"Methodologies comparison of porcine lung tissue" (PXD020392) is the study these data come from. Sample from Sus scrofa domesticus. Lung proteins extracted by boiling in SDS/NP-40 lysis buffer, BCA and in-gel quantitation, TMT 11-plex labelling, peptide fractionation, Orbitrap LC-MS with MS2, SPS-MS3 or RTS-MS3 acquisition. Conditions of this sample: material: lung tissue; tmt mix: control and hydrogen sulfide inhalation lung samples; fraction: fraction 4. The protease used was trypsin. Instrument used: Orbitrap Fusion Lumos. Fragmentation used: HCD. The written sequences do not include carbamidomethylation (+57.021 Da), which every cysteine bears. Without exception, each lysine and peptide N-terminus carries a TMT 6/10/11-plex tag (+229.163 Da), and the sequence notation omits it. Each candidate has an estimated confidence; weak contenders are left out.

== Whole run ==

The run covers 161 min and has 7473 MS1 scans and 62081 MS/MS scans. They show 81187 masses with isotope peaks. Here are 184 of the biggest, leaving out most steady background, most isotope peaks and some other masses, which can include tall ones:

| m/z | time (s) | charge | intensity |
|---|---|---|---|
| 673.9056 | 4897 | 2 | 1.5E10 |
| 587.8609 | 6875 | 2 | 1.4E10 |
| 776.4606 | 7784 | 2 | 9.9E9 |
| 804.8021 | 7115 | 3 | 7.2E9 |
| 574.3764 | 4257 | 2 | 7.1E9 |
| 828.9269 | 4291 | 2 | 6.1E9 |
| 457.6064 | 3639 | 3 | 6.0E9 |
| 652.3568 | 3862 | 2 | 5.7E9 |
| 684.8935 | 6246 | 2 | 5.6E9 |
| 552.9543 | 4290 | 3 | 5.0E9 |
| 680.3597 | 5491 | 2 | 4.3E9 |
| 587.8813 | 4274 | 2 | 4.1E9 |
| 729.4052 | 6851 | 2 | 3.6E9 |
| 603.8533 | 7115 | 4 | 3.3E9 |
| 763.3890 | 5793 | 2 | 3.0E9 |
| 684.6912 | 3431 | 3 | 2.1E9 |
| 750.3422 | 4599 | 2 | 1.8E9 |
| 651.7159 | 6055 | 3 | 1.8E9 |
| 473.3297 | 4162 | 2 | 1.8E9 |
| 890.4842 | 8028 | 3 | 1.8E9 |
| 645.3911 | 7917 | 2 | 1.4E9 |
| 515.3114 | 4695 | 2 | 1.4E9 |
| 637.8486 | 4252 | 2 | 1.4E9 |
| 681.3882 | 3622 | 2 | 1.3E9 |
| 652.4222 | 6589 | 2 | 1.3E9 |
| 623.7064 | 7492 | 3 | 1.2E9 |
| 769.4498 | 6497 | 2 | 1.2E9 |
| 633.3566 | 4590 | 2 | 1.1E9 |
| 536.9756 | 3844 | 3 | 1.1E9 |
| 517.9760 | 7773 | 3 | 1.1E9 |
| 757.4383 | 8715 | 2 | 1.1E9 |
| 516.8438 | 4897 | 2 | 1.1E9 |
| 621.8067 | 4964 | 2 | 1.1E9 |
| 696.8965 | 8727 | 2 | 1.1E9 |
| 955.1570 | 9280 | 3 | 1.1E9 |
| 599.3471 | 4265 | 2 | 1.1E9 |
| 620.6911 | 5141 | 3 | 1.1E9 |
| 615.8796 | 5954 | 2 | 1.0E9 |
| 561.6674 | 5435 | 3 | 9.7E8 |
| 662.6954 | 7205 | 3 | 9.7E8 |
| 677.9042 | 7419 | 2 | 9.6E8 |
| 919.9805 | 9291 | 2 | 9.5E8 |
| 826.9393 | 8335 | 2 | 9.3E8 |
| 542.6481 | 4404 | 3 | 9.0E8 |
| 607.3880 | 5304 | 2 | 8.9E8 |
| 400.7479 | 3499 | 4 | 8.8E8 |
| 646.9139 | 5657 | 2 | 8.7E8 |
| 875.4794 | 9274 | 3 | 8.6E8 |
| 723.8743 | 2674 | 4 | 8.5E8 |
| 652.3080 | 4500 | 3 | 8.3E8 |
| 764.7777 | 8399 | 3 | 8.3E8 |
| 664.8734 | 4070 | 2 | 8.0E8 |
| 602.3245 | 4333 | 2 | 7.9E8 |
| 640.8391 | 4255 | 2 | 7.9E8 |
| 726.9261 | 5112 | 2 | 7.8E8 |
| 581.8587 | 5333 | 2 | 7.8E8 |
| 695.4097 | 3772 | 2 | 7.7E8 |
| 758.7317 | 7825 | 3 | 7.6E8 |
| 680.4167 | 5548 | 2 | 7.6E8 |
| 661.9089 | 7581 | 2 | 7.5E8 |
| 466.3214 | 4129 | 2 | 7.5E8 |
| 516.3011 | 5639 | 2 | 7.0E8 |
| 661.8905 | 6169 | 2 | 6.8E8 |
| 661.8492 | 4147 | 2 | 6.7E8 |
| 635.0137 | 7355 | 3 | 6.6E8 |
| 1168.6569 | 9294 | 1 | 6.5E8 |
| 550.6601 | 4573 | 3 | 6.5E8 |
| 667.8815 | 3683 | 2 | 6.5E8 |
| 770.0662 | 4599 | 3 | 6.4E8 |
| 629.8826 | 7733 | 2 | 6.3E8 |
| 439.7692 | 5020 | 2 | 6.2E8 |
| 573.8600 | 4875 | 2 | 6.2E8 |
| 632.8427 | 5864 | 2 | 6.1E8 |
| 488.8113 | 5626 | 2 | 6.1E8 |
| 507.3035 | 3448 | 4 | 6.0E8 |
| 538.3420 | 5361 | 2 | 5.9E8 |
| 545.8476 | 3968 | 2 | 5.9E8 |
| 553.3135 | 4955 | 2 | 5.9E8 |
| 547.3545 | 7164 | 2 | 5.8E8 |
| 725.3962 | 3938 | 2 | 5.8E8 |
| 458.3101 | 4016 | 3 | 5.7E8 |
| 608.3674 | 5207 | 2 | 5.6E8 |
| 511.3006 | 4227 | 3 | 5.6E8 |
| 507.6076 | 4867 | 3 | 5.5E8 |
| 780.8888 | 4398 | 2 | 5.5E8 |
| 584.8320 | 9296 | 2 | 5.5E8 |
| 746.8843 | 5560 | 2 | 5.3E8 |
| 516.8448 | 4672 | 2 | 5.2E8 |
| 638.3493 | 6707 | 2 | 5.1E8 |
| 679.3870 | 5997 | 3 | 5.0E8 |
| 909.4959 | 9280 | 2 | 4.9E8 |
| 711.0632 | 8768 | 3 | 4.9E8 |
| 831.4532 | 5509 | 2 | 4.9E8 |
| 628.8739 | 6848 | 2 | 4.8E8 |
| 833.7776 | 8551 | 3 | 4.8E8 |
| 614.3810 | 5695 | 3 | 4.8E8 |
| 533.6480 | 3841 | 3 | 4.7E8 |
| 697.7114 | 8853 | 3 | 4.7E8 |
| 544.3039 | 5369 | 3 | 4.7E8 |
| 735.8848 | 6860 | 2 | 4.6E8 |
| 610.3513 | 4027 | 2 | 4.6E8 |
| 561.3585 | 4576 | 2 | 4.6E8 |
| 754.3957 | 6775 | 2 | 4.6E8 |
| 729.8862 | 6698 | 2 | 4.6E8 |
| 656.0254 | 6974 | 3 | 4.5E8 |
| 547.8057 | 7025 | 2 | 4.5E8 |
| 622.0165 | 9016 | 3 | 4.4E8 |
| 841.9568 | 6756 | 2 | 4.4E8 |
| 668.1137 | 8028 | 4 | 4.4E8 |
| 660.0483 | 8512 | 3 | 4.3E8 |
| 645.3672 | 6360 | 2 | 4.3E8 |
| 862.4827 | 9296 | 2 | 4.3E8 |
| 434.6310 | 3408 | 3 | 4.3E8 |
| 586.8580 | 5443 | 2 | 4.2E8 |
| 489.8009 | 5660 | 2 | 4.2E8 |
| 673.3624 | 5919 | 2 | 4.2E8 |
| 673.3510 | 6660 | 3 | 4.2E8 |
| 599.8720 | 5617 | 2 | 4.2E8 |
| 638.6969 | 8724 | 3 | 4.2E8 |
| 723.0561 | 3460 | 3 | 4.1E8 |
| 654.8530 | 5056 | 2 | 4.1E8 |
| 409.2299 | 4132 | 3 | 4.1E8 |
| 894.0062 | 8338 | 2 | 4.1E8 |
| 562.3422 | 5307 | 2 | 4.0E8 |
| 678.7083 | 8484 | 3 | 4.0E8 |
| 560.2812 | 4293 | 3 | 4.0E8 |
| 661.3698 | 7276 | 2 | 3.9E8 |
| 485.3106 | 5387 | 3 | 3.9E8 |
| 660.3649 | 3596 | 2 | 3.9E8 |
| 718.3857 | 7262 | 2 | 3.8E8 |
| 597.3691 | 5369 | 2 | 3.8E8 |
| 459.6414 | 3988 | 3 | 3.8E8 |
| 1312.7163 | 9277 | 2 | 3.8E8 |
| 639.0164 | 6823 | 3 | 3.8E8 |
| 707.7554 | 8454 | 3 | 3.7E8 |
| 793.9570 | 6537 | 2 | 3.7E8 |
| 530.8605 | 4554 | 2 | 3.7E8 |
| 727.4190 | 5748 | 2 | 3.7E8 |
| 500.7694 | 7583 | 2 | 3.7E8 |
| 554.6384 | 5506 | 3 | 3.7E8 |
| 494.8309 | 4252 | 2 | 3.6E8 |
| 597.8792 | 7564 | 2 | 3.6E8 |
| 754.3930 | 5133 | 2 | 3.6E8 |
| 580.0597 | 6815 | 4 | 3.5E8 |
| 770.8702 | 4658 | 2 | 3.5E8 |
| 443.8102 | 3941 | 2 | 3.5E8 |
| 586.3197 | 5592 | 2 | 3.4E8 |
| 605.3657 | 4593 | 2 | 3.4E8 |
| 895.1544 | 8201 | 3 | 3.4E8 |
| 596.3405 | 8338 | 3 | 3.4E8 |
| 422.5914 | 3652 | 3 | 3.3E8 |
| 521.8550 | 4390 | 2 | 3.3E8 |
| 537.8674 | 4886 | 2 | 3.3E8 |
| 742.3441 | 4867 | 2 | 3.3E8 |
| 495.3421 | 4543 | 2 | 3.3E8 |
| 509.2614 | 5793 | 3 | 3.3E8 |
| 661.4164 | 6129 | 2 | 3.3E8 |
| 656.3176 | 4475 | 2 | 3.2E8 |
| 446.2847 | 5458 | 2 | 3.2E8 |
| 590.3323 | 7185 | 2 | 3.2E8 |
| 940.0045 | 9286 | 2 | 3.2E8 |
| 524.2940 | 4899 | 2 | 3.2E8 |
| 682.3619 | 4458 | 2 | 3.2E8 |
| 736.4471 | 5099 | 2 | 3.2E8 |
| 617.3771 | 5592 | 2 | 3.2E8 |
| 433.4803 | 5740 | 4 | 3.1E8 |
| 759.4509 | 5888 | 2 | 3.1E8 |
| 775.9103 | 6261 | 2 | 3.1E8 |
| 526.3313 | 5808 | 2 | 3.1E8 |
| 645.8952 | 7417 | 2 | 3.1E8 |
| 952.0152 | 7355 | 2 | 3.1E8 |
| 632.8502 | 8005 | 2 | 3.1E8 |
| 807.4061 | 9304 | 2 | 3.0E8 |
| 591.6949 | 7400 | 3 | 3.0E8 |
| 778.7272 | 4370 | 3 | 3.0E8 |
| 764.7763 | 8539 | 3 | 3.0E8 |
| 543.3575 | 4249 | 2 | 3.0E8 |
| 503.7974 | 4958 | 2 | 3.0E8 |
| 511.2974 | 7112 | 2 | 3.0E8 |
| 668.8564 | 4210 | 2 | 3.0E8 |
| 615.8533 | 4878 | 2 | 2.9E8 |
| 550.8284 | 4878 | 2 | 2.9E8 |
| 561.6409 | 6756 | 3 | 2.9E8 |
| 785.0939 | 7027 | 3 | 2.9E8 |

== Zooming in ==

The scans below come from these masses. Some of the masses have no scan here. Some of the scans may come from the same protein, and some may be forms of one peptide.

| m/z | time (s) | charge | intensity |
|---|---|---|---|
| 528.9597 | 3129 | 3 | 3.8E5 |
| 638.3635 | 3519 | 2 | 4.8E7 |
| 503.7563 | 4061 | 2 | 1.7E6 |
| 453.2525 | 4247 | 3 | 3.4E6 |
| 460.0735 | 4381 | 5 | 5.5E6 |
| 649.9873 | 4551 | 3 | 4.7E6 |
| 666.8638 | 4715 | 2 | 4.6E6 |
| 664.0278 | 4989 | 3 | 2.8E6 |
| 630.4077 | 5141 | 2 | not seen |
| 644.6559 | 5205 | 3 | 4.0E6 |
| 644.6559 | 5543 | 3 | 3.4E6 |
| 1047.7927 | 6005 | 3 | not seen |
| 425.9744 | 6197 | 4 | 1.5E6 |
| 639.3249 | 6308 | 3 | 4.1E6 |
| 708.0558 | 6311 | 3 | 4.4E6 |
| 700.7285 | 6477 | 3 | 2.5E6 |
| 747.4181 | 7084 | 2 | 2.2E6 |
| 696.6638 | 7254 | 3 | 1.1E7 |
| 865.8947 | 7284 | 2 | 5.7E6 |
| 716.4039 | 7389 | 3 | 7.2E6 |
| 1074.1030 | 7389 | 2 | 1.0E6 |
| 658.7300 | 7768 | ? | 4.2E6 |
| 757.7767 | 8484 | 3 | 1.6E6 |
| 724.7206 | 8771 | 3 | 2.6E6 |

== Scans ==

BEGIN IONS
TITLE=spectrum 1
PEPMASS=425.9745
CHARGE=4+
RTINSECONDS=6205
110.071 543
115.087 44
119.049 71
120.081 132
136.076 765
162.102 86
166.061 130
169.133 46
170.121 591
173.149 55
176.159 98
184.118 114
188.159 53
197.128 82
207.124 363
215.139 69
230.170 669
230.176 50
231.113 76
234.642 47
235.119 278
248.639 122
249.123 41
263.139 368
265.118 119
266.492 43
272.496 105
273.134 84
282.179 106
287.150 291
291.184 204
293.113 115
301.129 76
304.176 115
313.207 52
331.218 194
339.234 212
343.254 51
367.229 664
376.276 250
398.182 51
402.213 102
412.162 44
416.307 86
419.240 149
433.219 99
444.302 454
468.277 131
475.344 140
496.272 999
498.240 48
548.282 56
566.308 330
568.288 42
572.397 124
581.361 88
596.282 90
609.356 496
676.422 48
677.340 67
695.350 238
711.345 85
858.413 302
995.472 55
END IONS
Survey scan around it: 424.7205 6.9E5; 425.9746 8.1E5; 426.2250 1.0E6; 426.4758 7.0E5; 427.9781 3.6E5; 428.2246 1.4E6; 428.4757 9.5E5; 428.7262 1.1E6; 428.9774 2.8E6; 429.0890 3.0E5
Sequence: HEIPHYEFRPF [near certain]
Fragment annotation:
imm. H	110.071
imm. F	120.081
imm. Y	136.076
b1 2+	184.118
int. PH-CO	207.124
cleaved tag	230.170
int. PH	235.119
b2 2+	248.639
y2	263.139
int. YE-CO	265.118
int. HY-CO	273.134
int. YE	293.113
int. HY	301.129
int. FR	304.176
a1	339.234
b1	367.229
int. PHY	398.182
y3-NH3	402.213
y3	419.240
int. EFR	433.219
a2	468.277
b2	496.272
y7 2+	498.240
y4	566.308
b7 2+	568.288
a3	581.361
int. YEFR	596.282
b3	609.356
y5-H2O	677.340
y5	695.350
y6	858.413
y7	995.472

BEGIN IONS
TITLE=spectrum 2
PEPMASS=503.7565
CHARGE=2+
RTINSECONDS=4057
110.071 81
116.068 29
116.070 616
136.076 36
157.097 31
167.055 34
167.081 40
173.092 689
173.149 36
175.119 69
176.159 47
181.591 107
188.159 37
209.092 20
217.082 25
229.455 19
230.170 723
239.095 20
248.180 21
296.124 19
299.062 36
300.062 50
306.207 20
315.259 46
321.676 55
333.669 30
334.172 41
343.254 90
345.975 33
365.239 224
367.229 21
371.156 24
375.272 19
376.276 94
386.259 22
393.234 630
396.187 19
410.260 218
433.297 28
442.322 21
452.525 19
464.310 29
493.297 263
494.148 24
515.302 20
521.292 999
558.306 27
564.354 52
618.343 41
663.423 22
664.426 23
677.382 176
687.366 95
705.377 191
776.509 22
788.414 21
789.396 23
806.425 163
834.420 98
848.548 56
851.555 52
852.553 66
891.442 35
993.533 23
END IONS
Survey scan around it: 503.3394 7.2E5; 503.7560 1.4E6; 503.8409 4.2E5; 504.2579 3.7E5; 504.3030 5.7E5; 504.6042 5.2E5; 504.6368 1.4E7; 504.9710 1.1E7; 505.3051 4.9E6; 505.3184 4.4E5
Sequence: YQPSEGP [near certain]
Fragment annotation:
y1	116.070
imm. Y	136.076
y2	173.092
int. SE	217.082
cleaved tag	230.170
a1	365.239
y4-H2O	371.156
b1	393.234
a2	493.297
b2	521.292
b3	618.343
a4	677.382
b4-H2O	687.366
b4	705.377
a5	806.425
b5	834.420
b6	891.442

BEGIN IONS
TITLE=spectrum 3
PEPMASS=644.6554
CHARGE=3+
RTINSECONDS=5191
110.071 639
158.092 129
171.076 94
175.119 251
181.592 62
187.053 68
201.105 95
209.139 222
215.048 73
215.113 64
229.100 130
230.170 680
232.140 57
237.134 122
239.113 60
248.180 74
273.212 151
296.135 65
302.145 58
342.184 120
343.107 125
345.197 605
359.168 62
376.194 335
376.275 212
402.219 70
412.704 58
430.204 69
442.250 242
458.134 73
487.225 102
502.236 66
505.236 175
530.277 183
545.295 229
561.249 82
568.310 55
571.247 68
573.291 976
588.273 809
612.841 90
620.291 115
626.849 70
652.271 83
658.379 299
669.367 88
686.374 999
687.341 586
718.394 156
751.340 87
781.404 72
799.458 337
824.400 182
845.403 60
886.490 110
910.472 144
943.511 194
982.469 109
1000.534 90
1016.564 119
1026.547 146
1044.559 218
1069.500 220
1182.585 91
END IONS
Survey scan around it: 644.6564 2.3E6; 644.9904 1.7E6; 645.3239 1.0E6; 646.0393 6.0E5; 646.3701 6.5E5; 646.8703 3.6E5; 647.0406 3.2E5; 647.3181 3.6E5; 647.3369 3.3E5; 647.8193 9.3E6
Sequence: DPMLLSGTHVM(ox)EGSGR [near certain]
Fragment annotation:
imm. H	110.071
y1-NH3	158.092
y1	175.119
int. PM-CO	201.105
int. HV-CO	209.139
y2-NH3	215.113
int. PM	229.100
cleaved tag	230.170
y2	232.140
int. HV	237.134
int. TH	239.113
int. GTH	296.135
y3-NH3	302.145
int. PML	342.184
b1	345.197
y4-NH3	359.168
y4	376.194
b2	442.250
y5-H2O	487.225
y5	505.236
a3	545.295
b3	573.291
y6-CH4SO	588.273
y6	652.271
a4	658.379
b4	686.374
y7-CH4SO	687.341
y7	751.340
b5	799.458
y8-CH4SO	824.400
b6	886.490
b7	943.511
y10-CH4SO	982.469
a8	1016.564
b8-H2O	1026.547
b8	1044.559
y11-CH4SO	1069.500
y12-CH4SO	1182.585

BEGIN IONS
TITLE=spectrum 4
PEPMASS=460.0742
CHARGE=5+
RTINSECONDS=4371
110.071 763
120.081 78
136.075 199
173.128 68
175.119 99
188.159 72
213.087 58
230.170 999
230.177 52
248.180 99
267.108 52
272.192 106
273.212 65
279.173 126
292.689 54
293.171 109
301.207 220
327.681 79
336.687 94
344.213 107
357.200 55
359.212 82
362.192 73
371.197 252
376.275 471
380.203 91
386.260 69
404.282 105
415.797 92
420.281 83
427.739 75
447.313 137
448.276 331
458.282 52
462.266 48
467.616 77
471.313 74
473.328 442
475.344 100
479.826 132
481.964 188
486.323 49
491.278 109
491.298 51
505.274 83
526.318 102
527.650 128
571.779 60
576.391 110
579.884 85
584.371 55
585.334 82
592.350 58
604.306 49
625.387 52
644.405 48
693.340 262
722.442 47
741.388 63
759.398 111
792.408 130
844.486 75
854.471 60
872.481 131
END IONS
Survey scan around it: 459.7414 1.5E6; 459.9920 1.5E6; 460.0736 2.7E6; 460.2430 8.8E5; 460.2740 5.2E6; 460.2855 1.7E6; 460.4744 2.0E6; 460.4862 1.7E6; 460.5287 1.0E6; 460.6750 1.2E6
Sequence: AFHSSLHESIQKPK [near certain]
Fragment annotation:
imm. H	110.071
imm. F	120.081
cleaved tag	230.170
int. HE	267.108
a1	273.212
b3 2+	293.171
b1	301.207
b4-H2O 2+	327.681
b4 2+	336.687
b5-H2O 2+	371.197
y1	376.275
b5 2+	380.203
y3 2+	415.797
a2	420.281
b6-H2O 2+	427.739
b2	448.276
y4-NH3 2+	471.313
y2	473.328
y4 2+	479.826
int. QK	486.323
b7 2+	505.274
y6 2+	579.884
b3	585.334
b9-H2O 2+	604.306
y7 2+	644.405
b5-H2O	741.388
b5	759.398
a6	844.486
b6-H2O	854.471
b6	872.481

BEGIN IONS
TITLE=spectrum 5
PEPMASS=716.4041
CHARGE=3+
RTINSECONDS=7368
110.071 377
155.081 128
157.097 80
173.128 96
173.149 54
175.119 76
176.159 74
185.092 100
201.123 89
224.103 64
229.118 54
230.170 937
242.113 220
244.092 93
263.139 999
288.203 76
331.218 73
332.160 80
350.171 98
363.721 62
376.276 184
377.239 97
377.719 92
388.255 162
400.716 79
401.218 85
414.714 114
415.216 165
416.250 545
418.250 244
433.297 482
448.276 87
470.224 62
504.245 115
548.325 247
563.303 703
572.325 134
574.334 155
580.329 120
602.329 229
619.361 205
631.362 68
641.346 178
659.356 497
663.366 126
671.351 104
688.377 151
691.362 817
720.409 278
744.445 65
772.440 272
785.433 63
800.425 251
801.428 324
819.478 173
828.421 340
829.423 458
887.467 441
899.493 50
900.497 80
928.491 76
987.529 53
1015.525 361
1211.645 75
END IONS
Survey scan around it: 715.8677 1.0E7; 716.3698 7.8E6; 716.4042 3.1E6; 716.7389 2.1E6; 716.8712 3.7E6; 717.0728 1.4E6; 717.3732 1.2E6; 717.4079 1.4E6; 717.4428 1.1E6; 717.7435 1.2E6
Sequence: TSPGSLDQITVVTADGK [near certain]
Fragment annotation:
int. SPG-H2O	224.103
cleaved tag	230.170
int. SPG	242.113
int. ADG	244.092
b1	331.218
y1	376.276
b2	418.250
y2	433.297
int. PGSLD	470.224
y3	548.325
b4	572.325
y4-NH3	602.329
y4	619.361
a5	631.362
b5-H2O	641.346
b5	659.356
y5	720.409
a6	744.445
b6	772.440
y6	819.478
b7	887.467
a8	987.529
b8	1015.525
b10-H2O	1211.645

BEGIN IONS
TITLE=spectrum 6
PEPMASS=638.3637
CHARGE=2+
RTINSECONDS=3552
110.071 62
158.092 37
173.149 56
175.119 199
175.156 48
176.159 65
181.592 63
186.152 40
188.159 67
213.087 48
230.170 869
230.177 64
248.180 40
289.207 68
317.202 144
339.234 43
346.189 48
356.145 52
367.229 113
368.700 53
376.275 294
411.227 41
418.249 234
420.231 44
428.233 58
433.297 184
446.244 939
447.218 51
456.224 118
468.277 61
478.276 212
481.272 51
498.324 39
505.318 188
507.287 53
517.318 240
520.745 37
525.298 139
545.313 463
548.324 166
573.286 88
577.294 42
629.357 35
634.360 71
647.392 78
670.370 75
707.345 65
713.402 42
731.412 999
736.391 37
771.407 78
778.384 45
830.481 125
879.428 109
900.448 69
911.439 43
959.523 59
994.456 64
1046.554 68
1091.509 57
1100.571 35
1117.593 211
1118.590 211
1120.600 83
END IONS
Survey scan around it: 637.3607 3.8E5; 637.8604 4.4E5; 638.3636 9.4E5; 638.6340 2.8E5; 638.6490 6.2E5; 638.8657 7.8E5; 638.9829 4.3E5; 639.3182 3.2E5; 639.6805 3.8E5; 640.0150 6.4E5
Sequence: SEVPEEK [near certain]
Fragment annotation:
cleaved tag	230.170
a1	289.207
b1	317.202
int. PEE	356.145
y1	376.275
a2	418.249
b2-H2O	428.233
b2	446.244
y2	505.318
a3	517.318
b3	545.313
precursor-H2O 2+	629.357
y3	634.360
y4-H2O	713.402
y4	731.412
b5	771.407
y5	830.481
b6	900.448
y6	959.523
Probable second peptide in the scan: HTGPNSPDTANDGFVR (3+, m/z 638.65): y1 175.119, b2 468.277, y4 478.276, b3 525.298, y6 707.345, b5 736.391, y7 778.384, y8 879.428, y9 994.456, y10 1091.509

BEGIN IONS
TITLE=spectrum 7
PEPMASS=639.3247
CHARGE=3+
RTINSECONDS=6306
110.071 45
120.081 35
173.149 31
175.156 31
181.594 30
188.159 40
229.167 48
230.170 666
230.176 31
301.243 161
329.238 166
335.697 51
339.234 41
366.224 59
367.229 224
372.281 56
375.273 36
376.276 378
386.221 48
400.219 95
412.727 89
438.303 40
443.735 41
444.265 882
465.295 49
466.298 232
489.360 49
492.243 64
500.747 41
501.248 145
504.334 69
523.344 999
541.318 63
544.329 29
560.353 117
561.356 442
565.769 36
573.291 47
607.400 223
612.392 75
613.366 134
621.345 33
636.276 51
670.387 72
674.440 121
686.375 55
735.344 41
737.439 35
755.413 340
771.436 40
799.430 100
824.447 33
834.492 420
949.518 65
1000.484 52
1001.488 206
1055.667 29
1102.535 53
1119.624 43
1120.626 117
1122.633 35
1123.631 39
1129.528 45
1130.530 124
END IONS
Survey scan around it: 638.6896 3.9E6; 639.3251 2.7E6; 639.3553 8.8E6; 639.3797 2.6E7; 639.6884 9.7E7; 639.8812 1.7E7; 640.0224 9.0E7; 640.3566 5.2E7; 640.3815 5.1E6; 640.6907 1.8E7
Compared with scan 3, the neutral mass is about 15.99 Da lighter. The peaks in common include that scan's b3 and b4. Shifted by that mass: scan 3's y6 to 636.276, y7 to 735.344.
Sequence: DPMLLSGTHVMEGSGR [very likely]
Fragment annotation:
imm. H	110.071
cleaved tag	230.170
y14 3+	492.243
b3	573.291
y6	636.276
b4	686.375
y7	735.344

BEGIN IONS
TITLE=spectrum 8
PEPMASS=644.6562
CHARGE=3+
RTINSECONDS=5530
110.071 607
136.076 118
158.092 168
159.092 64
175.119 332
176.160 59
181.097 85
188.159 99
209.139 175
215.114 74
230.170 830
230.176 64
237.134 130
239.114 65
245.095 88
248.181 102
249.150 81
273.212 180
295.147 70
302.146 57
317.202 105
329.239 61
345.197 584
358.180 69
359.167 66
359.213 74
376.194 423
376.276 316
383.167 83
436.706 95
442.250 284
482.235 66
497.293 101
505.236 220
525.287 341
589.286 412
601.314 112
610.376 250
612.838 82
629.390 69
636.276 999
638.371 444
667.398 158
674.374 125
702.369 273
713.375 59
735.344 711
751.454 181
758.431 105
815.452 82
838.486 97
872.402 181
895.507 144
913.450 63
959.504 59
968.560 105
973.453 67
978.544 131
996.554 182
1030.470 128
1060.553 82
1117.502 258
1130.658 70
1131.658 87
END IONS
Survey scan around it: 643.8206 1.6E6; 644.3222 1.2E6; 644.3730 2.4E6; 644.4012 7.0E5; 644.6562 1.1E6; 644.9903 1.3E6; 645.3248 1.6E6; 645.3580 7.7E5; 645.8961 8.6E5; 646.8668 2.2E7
The same precursor as scan 3, but 6 min later. A modification may sit on another residue here, which would move the fragments between the two sites. Shared peaks include scan 3's b1, b2, y1, y4 and y5.
Sequence: DPM(ox)LLSGTHVMEGSGR [near certain]
Fragment annotation:
imm. H	110.071
y1-NH3	158.092
y1	175.119
int. HV-CO	209.139
y2-NH3	215.114
cleaved tag	230.170
int. HV	237.134
int. TH	239.114
int. PM(ox)	245.095
y3-NH3	302.146
a1	317.202
b1	345.197
y4-H2O	358.180
y4-NH3	359.167
y4	376.194
int. SGTH	383.167
y8 2+	436.706
b2	442.250
y5	505.236
b3-CH4SO	525.287
b3	589.286
y6	636.276
b4-CH4SO	638.371
a4	674.374
b4	702.369
y7	735.344
b5-CH4SO	751.454
b5	815.452
b6-CH4SO	838.486
y8	872.402
b7-CH4SO	895.507
b7	959.504
y9	973.453
b8-CH4SO	996.554
y10	1030.470
b8	1060.553
y11	1117.502

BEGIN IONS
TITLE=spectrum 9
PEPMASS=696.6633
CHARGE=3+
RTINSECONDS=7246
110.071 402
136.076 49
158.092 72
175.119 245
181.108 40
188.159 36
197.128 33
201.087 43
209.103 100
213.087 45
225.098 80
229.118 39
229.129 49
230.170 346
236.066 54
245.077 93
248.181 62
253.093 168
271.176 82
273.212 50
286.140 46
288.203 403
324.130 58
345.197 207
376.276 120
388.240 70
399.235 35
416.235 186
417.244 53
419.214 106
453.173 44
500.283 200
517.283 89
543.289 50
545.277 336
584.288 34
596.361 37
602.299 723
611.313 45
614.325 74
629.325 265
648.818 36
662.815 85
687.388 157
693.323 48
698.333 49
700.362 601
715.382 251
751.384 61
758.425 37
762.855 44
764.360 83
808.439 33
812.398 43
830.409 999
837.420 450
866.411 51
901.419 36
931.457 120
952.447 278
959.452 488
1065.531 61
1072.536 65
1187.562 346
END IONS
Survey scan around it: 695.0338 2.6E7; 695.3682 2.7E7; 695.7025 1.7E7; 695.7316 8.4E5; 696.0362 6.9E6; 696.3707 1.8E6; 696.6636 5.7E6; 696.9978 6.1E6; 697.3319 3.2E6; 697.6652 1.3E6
Sequence: DAEGLDEIDHAEM(ox)ELR [near certain]
Fragment annotation:
imm. H	110.071
y1-NH3	158.092
y1	175.119
int. HA-CO	181.108
int. AE	201.087
int. HA	209.103
int. DH-CO	225.098
int. LD	229.118
cleaved tag	230.170
int. DE	245.077
int. DH	253.093
y2-NH3	271.176
int. GLD	286.140
y2	288.203
int. DHA	324.130
b1	345.197
a2	388.240
y3-H2O	399.235
b2	416.235
y3	417.244
int. DHAE	453.173
y4-CH4SO	500.283
a3	517.283
b3	545.277
b4-H2O	584.288
b4	602.299
y5-CH4SO	629.325
b10 2+	662.815
a5	687.388
y5	693.323
b11 2+	698.333
y6-CH4SO	700.362
b5	715.382
b12 2+	762.855
y6	764.360
b6-H2O	812.398
b6	830.409
y7-CH4SO	837.420
y7	901.419
a7	931.457
y8-CH4SO	952.447
b7	959.452
y9-CH4SO	1065.531
b8	1072.536
b9	1187.562

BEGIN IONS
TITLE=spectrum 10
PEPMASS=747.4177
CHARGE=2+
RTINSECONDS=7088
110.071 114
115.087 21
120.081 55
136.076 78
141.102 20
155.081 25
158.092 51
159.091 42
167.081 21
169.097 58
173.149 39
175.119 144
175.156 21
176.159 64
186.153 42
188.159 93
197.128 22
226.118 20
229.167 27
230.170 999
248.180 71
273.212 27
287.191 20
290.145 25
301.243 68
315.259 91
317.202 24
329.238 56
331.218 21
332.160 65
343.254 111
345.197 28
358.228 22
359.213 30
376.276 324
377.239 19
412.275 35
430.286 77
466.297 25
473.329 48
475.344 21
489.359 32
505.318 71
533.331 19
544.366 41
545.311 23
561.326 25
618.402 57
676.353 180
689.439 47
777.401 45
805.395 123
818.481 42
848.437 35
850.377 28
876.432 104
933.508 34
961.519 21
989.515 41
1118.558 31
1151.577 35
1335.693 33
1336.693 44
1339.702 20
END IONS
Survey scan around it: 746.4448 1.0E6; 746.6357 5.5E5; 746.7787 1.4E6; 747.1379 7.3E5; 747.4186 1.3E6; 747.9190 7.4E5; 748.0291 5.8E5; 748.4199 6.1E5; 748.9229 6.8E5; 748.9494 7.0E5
Sequence: LSMDEALEK [near certain]
Fragment annotation:
cleaved tag	230.170
a1	315.259
b1	343.254
y1	376.276
b2-H2O	412.275
b2	430.286
y2	505.318
a3	533.331
b3	561.326
y3	618.402
b4	676.353
y4	689.439
a5	777.401
b5	805.395
y5	818.481
a6	848.437
b6	876.432
y6	933.508
a7	961.519
b7	989.515
b8	1118.558
y8	1151.577

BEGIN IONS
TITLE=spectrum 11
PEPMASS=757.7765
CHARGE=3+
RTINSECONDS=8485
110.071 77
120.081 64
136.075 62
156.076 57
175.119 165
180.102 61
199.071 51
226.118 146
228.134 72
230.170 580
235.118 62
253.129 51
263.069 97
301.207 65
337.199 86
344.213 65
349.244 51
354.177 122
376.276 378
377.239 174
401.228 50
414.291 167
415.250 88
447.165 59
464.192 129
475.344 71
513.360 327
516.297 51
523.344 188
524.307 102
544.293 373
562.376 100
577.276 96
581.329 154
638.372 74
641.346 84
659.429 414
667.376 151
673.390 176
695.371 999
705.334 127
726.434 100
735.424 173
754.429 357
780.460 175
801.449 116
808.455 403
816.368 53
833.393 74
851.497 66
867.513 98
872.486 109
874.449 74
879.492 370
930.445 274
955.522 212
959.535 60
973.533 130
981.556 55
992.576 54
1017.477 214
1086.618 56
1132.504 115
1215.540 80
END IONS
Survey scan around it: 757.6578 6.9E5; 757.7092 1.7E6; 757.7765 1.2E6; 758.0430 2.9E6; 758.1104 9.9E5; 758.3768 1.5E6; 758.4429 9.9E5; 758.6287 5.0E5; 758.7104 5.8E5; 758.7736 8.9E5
Sequence: AIVCQATLIIDGQPSVK [near certain]
Fragment annotation:
cleaved tag	230.170
b1	301.207
y1	376.276
b2	414.291
y2	475.344
b3	513.360
y3	562.376
y4	659.429
b4	673.390
b5	801.449
b6	872.486
b7-H2O	955.522
y7	959.535
b7	973.533
b8	1086.618
Probable second peptide in the scan: FFGNLAIM(ox)DSPQQICER (3+, m/z 757.71): y1 175.119, y3 464.192, b2 524.307, y4 577.276, b3 581.329, b4 695.371, y5 705.334, b5 808.455, y6 833.393, b6 879.492, y7 930.445, b7 992.576, y8 1017.477, y9 1132.504

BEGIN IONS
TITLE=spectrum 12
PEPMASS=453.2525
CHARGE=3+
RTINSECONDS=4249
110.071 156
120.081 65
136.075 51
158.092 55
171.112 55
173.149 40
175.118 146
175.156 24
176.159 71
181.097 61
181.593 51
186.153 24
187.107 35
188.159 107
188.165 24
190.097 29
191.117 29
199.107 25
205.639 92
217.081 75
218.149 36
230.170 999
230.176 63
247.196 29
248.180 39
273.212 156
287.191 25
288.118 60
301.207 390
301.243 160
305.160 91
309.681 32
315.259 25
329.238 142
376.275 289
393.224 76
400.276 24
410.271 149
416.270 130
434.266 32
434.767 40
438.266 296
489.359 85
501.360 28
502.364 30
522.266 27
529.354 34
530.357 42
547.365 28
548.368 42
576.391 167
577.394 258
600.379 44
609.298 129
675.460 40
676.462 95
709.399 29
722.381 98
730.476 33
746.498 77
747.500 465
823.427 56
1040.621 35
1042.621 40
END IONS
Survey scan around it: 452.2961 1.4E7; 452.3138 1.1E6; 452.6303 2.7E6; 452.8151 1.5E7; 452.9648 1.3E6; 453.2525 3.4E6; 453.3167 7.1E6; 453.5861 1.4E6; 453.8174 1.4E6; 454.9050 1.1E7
Sequence: AHPTLSEAFR [near certain]
Fragment annotation:
imm. H	110.071
imm. F	120.081
y1-NH3	158.092
y1	175.118
cleaved tag	230.170
a1	273.212
int. SEA	288.118
b1	301.207
y2-NH3	305.160
b4-H2O 2+	309.681
y3	393.224
a2	410.271
b2	438.266
y4	522.266
y5	609.298
y6	722.381
y7	823.427

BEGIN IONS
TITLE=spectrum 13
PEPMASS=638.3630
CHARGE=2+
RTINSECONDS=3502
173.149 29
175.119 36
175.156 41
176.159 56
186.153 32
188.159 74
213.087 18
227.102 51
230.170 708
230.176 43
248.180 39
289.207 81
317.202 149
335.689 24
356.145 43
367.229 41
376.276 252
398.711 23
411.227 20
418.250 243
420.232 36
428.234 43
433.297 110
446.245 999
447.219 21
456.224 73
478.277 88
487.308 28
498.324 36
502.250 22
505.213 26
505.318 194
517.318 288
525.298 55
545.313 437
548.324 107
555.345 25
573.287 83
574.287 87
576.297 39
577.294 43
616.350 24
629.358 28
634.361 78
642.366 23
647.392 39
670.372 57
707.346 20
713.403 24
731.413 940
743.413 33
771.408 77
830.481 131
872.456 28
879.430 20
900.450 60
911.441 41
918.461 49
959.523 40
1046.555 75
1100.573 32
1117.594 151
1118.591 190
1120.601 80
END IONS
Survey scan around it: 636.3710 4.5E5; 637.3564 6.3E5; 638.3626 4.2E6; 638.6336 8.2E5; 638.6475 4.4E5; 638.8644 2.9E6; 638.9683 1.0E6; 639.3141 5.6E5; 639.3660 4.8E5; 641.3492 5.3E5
The same precursor as scan 6. The peaks in common include that scan's b5, b6, y1, y2, y3, y4, y5 and y6.
Sequence: SEVPEEK [near certain]
Fragment annotation:
int. PE	227.102
cleaved tag	230.170
a1	289.207
b1	317.202
int. PEE	356.145
y1	376.276
a2	418.250
b2-H2O	428.234
b2	446.245
y2-H2O	487.308
y2	505.318
a3	517.318
b3	545.313
y3-H2O	616.350
precursor-H2O 2+	629.358
y3	634.361
b4	642.366
y4-H2O	713.403
y4	731.413
a5	743.413
b5	771.408
y5	830.481
a6	872.456
b6	900.450
y6	959.523
Probable second peptide in the scan: HTGPNSPDTANDGFVR (3+, m/z 638.65): y1 175.119, y4 478.277, b3 525.298, y6 707.346, y8 879.430

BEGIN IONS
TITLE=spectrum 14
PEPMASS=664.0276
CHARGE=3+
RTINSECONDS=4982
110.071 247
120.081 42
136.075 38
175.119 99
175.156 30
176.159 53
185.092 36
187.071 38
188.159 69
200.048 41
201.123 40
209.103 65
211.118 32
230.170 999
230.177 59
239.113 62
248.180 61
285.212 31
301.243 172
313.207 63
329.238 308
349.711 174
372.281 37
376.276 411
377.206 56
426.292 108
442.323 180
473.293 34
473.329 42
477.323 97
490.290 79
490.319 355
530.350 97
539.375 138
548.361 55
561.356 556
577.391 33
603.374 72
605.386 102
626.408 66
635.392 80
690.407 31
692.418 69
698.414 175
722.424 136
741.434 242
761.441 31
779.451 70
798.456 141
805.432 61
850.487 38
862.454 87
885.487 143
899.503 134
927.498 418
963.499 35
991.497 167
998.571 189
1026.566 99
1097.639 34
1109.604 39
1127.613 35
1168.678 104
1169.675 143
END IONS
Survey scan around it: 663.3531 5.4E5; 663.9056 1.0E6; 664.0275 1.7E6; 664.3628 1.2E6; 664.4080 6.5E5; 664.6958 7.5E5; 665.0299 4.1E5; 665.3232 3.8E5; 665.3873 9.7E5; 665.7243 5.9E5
Sequence: M(ox)LLSDGEVTTHANK [near certain]
Fragment annotation:
imm. H	110.071
cleaved tag	230.170
y4 2+	349.711
y1	376.276
b1	377.206
b2-CH4SO	426.292
y2-NH3	473.293
b2	490.290
y2	490.319
b3-CH4SO	539.375
y3	561.356
b3	603.374
b4-CH4SO	626.408
b4	690.407
y4	698.414
b5-CH4SO	741.434
b6-CH4SO	798.456
b5	805.432
b6	862.454
b7-CH4SO	927.498
a7	963.499
b7	991.497
b8-CH4SO	1026.566
b9-CH4SO	1127.613
Probable second peptide in the scan: VLYSSATK (2+, m/z 663.90): b2 442.323, y2 477.323, y3 548.361, b3 605.386, y4 635.392, b4 692.418, y5 722.424, b5 779.451, b6 850.487, y6 885.487, y7 998.571

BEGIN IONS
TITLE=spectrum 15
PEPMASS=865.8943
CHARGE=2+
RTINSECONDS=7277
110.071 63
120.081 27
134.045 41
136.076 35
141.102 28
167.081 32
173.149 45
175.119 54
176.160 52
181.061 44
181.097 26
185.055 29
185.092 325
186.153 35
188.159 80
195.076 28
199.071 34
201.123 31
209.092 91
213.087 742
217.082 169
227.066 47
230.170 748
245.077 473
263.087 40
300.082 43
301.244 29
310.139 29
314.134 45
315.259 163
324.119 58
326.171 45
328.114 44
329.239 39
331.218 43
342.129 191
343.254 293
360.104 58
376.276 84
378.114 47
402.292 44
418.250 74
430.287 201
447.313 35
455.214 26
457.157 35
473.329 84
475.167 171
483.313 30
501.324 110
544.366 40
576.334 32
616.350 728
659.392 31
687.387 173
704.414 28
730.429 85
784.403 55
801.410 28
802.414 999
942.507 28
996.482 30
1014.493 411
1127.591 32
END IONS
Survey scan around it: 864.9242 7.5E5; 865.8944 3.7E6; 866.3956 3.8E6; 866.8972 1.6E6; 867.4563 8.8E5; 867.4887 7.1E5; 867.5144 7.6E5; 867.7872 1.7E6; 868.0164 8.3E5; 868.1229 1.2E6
Sequence: LSADADPDLEPDED [near certain]
Fragment annotation:
y1	134.045
int. DP-CO	185.092
int. DP	213.087
cleaved tag	230.170
y2-H2O	245.077
y2	263.087
a1	315.259
int. EPD-H2O	324.119
int. PDL	326.171
int. DPD	328.114
int. EPD	342.129
b1	343.254
y3-H2O	360.104
y3	378.114
a2	402.292
b2	430.287
int. PDLE	455.214
y4-H2O	457.157
a3	473.329
y4	475.167
b3-H2O	483.313
b3	501.324
b4	616.350
a5	659.392
b5	687.387
b6-H2O	784.403
b6	802.414
b8-H2O	996.482
b8	1014.493

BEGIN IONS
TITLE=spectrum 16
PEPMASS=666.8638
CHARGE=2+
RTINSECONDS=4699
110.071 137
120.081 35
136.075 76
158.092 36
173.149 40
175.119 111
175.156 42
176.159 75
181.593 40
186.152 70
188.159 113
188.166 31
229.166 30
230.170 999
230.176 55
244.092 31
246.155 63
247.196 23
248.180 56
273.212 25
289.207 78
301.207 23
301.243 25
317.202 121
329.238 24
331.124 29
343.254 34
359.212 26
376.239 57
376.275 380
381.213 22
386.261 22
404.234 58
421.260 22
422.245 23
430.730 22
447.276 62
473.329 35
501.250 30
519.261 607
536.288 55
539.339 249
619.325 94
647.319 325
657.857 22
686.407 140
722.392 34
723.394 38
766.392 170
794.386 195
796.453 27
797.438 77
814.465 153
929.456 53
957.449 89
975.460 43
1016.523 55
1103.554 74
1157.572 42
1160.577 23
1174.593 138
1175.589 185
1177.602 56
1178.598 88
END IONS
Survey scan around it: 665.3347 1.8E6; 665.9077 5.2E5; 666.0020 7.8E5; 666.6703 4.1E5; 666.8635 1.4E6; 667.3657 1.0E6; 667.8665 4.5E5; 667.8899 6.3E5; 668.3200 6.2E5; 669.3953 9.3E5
Sequence: SSDQFYK [near certain]
Fragment annotation:
imm. F	120.081
imm. Y	136.075
cleaved tag	230.170
int. DQ	244.092
a1	289.207
b1	317.202
int. SDQ	331.124
a2	376.239
y1	376.275
b2	404.234
b3-H2O	501.250
b3	519.261
y2	539.339
a4	619.325
b4	647.319
precursor-H2O 2+	657.857
y3	686.407
a5	766.392
b5	794.386
y4-H2O	796.453
y4-NH3	797.438
y4	814.465
a6	929.456
b6	957.449
y6	1016.523

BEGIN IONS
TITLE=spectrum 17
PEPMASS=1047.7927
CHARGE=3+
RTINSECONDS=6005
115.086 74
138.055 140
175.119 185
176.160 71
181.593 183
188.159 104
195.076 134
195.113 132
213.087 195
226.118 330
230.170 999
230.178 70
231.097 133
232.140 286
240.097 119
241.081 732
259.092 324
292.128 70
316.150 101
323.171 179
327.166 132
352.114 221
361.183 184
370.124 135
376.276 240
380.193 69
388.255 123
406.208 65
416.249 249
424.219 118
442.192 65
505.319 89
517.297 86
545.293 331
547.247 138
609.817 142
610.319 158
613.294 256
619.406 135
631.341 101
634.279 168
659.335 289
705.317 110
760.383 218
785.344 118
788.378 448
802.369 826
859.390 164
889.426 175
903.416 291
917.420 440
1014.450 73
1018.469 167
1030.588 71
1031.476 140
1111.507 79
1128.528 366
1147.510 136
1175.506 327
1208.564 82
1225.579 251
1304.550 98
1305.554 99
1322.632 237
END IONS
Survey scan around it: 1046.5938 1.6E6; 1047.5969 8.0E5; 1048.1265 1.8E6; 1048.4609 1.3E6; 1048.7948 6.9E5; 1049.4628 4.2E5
Sequence: WENEEEEEEEEQPPPQTPASGEEGR [near certain]
Fragment annotation:
y1	175.119
int. PP	195.113
int. QP	226.118
cleaved tag	230.170
int. EE-CO	231.097
y2	232.140
int. EE-H2O	241.081
int. EE	259.092
int. QPP	323.171
int. PQT	327.166
y3	361.183
a1	388.255
b1	416.249
int. PPQT	424.219
int. PASGE	442.192
a2	517.297
b2	545.293
y5	547.247
y12 2+	613.294
a3	631.341
y6	634.279
b3	659.335
y7	705.317
a4	760.383
y8-NH3	785.344
b4	788.378
y8	802.369
a5	889.426
y9	903.416
b5	917.420
y10-NH3	1014.450
y10	1031.476
y11-NH3	1111.507
y11	1128.528
a7	1147.510
b7	1175.506
y12-NH3	1208.564
y12	1225.579
b8	1304.550
b8 M+1	1305.554
y13	1322.632

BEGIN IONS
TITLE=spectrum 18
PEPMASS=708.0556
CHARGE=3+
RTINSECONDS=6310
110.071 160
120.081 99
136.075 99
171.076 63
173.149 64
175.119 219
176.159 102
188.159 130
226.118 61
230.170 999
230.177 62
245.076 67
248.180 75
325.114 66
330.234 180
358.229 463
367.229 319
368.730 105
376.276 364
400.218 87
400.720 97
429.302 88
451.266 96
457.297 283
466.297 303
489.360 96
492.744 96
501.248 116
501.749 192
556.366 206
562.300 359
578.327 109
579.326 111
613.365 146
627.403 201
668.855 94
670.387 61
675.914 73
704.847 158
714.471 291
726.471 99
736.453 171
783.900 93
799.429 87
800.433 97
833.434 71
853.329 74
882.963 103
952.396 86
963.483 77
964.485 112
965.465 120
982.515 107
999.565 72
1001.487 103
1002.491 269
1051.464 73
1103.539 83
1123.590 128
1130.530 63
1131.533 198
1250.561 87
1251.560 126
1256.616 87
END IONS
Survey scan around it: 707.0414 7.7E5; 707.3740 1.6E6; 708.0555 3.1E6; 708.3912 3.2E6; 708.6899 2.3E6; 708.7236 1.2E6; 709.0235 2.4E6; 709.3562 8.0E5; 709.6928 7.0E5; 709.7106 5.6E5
Sequence: QVVAVTGDGTNDGPALK with a sodium ion in place of a proton (+21.982 Da) (unlocalised) [very likely]
Fragment annotation:
int. GPA	226.118
cleaved tag	230.170
a1	330.234
b1	358.229
y1	376.276
a2	429.302
b2	457.297
y2	489.360
b3	556.366
y9 2+	562.300
b4	627.403
y5	714.471
b5	726.471
y14 2+	783.900
y15 2+	833.434
y16 2+	882.963
b8	999.565
y9	1123.590

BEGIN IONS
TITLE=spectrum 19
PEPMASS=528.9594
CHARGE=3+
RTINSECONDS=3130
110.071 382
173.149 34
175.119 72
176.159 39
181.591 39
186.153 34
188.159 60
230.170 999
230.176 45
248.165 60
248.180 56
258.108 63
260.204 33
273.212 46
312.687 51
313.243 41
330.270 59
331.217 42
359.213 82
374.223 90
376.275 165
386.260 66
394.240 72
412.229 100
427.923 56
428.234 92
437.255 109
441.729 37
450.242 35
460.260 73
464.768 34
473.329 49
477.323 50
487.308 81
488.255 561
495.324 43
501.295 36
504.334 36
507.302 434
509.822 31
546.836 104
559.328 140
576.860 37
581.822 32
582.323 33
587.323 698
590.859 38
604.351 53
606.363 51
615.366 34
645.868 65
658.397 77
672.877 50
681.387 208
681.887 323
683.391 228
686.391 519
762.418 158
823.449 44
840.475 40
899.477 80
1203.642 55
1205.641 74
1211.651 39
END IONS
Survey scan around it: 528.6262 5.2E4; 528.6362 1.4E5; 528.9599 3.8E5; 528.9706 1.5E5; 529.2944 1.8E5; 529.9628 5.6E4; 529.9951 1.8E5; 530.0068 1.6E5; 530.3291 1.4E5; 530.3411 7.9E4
Sequence: EEVVHKEQE [near certain]
Fragment annotation:
imm. H	110.071
cleaved tag	230.170
y2-H2O	258.108
a1	331.217
b1	359.213
b5 2+	412.229
y5-NH3 2+	441.729
y5 2+	450.242
a2	460.260
b2	488.255
a3	559.328
b3	587.323
b6 2+	590.859
int. KEQ	615.366
a4	658.397
b4	686.391
y4	762.418
b5	823.449
y5	899.477

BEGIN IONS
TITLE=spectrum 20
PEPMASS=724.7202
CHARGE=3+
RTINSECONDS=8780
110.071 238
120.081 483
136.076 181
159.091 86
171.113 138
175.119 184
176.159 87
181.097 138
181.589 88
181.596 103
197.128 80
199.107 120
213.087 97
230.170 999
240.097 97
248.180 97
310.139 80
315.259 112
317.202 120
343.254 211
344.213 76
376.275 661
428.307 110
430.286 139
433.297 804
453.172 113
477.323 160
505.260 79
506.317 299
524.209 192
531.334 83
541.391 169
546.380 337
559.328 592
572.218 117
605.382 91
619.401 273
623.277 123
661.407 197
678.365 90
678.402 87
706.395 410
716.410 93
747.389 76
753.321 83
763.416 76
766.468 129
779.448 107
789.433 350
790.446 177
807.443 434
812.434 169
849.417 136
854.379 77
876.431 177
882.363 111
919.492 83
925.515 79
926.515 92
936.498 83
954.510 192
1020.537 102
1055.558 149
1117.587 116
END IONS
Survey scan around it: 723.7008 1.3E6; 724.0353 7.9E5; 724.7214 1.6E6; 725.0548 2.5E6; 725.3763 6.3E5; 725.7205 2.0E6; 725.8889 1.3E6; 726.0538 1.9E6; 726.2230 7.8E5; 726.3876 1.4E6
Sequence: SLEFTFTPTEEDIGK [near certain]
Fragment annotation:
imm. F	120.081
int. IG	171.113
int. TP-H2O	181.097
int. TP	199.107
cleaved tag	230.170
b1	317.202
y1	376.275
b2	430.286
y2	433.297
a3	531.334
y3	546.380
b3	559.328
int. PTEED	572.218
y4	661.407
a4	678.402
b4	706.395
a5	779.448
b5-H2O	789.433
y5	790.446
b5	807.443
y6	919.492
a6	926.515
b6-H2O	936.498
b6	954.510
y7	1020.537
b7	1055.558
y8	1117.587

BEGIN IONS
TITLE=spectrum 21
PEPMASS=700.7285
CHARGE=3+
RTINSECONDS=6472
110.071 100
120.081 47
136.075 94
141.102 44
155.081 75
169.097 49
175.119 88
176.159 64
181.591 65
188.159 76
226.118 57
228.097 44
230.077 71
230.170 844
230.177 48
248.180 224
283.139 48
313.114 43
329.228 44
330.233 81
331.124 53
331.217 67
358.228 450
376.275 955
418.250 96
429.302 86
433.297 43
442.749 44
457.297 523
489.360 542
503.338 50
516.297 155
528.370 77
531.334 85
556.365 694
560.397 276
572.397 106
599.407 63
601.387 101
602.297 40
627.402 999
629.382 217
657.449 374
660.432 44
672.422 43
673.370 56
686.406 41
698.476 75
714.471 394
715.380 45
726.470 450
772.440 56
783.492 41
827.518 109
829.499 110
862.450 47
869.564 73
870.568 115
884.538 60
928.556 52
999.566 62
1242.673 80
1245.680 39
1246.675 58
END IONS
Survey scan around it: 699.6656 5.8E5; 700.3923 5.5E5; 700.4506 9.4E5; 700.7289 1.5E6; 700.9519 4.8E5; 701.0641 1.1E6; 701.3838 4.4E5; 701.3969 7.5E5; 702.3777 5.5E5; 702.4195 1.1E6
Against scan 18, this peptide measures about 21.98 Da lighter. Recurring here: scan 18's b2, b3, b4, b5, b8, y1, y2 and y5.
Sequence: QVVAVTGDGTNDGPALK [near certain]
Fragment annotation:
int. PA-CO	141.102
int. GP	155.081
int. PA	169.097
int. GPA	226.118
int. ND	230.077
cleaved tag	230.170
int. TND-H2O	313.114
y4 2+	329.228
a1	330.233
int. TND	331.124
b1	358.228
y1	376.275
a2	429.302
b2	457.297
y2	489.360
a3	528.370
b3	556.365
y3	560.397
a4	599.407
b4	627.402
y4	657.449
a5	698.476
y5	714.471
b5	726.470
b6	827.518
y6	829.499
b7	884.538
b8	999.566

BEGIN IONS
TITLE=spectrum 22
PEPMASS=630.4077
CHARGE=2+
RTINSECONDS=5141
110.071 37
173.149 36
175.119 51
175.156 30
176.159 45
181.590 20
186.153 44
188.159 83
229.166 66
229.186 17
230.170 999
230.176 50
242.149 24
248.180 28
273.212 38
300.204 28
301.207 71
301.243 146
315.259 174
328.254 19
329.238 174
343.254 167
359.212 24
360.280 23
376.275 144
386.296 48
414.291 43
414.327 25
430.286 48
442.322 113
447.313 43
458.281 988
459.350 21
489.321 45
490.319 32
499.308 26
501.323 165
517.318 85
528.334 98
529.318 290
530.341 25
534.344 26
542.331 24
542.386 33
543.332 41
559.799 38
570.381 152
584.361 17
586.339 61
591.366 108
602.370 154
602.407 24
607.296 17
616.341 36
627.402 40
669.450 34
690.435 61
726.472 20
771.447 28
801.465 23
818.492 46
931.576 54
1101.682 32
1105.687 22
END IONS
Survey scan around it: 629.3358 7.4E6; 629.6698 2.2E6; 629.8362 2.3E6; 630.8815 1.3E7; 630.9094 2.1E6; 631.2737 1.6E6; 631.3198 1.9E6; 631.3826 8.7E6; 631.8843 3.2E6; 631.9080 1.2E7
Sequence: VLQVGSAK [near certain]
Fragment annotation:
cleaved tag	230.170
a1	301.243
b1	329.238
y1	376.275
a2	414.327
y2-NH3	430.286
b2	442.322
y2	447.313
y3-NH3	517.318
y3	534.344
a3	542.386
b3	570.381
y4	591.366
b4	669.450
y5	690.435
b5	726.472
y6-NH3	801.465
y6	818.492
y7	931.576

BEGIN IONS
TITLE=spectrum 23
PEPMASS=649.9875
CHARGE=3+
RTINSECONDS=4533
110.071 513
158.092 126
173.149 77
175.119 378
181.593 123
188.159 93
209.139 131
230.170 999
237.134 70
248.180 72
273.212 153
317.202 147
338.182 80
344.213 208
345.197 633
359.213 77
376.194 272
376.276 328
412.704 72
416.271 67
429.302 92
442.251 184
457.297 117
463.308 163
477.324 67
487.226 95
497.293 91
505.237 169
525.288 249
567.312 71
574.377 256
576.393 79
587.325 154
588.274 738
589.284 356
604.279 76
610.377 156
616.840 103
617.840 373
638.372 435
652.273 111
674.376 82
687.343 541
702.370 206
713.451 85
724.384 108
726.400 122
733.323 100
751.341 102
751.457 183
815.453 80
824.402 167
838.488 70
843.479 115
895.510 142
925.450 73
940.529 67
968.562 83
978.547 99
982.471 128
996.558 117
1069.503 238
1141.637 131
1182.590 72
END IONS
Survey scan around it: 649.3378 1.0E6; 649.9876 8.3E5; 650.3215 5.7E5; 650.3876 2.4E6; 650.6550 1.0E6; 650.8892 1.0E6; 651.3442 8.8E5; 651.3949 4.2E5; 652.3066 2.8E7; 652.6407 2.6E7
Compared with scan 8, this peptide measures about 15.99 Da heavier. Recurring here: that scan's b1, b2, b3, b4, b5, y1, y4 and y5. Moved by the same mass: that scan's y6 to 652.273, y7 to 751.341.
Sequence: DPM(ox)LLSGTHVM(ox)EGSGR [near certain]
Fragment annotation:
imm. H	110.071
y1-NH3	158.092
y1	175.119
cleaved tag	230.170
a1	317.202
int. THV	338.182
b1	345.197
y4	376.194
b2	442.251
y5-H2O	487.226
y5	505.237
b3-CH4SO	525.288
y6-CH4SO	588.274
b3	589.284
b4-CH4SO	638.372
y6	652.273
a4	674.376
y7-CH4SO	687.343
b4	702.370
y7-H2O	733.323
y7	751.341
b5-CH4SO	751.457
b5	815.453
y8-CH4SO	824.402
b6-CH4SO	838.488
b7-CH4SO	895.510
y9-CH4SO	925.450
y10-CH4SO	982.471
b8-CH4SO	996.558
y11-CH4SO	1069.503
y12-CH4SO	1182.590
Probable second peptide in the scan: DLEHLSK (2+, m/z 650.39): y1 376.276, y2 463.308, y3 576.393, b3 587.325, y4 713.451, b4 724.384

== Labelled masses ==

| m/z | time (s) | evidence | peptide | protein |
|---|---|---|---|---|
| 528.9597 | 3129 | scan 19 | EEVVHKEQE | EIF4H |
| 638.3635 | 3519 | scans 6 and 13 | SEVPEEK | ATP2B4 |
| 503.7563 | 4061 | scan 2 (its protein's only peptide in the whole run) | YQPSEGP | CIAO1 (rests on one peptide) |
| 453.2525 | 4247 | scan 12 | AHPTLSEAFR | DLD |
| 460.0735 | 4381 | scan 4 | AFHSSLHESIQKPK | ATP2B4 |
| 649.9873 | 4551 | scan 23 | DPM(ox)LLSGTHVM(ox)EGSGR | ATP2B4 |
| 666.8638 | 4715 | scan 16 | SSDQFYK | BANK1 |
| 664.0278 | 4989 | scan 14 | M(ox)LLSDGEVTTHANK | ATP2B4 |
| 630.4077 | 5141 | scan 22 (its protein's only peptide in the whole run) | VLQVGSAK | Tryptophan--tRNA ligase, mitochondrial (A0A8D1B0W4) (rests on one peptide) |
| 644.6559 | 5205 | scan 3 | DPMLLSGTHVM(ox)EGSGR | ATP2B4 |
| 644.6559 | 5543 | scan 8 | DPM(ox)LLSGTHVMEGSGR | ATP2B4 |
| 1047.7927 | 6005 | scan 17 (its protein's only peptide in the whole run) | WENEEEEEEEEQPPPQTPASGEEGR | HVCN1 (rests on one peptide) |
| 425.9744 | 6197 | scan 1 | HEIPHYEFRPF | BANK1 |
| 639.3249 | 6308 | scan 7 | DPMLLSGTHVMEGSGR | ATP2B4 |
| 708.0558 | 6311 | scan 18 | QVVAVTGDGTNDGPALK, carrying a sodium ion in place of a proton (+21.982 Da) at an undetermined site | ATP2B4 |
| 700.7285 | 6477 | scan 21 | QVVAVTGDGTNDGPALK | ATP2B4 |
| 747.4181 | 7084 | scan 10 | LSMDEALEK | BANK1 |
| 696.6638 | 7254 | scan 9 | DAEGLDEIDHAEM(ox)ELR | ATP2B4 |
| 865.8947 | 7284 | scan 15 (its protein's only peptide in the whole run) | LSADADPDLEPDED | TRIQK (rests on one peptide) |
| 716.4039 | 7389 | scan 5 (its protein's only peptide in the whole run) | TSPGSLDQITVVTADGK | MRRF (rests on one peptide) |
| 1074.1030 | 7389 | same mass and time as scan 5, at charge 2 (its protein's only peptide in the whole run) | TSPGSLDQITVVTADGK | MRRF (rests on one peptide) |
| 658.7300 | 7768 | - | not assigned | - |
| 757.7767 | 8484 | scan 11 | AIVCQATLIIDGQPSVK | VCAM1 |
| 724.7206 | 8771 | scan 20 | SLEFTFTPTEEDIGK | VCAM1 |

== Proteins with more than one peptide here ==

- Scans 1, 10 and 16: 3 peptides of B-cell scaffold protein with ankyrin repeats (BANK1, A0A5G2QV85). These scans cover residues 129-135, 326-336 and 697-705 of its 790 residues.
- Scans 3, 4, 6, 7, 8, 9, 13, 14, 18, 21 and 23: 6 peptides of Calcium-transporting ATPase (ATP2B4, A0A8D1J944). These scans cover residues 253-268, 555-561, 778-794, 1076-1091, 1113-1126 and 1169-1182 of its 1210 residues.
- Scans 11 and 20: 2 peptides of Vascular cell adhesion molecule 1 (VCAM1, A0A8D0YQ76). These scans cover residues 178-209 of its 562 residues.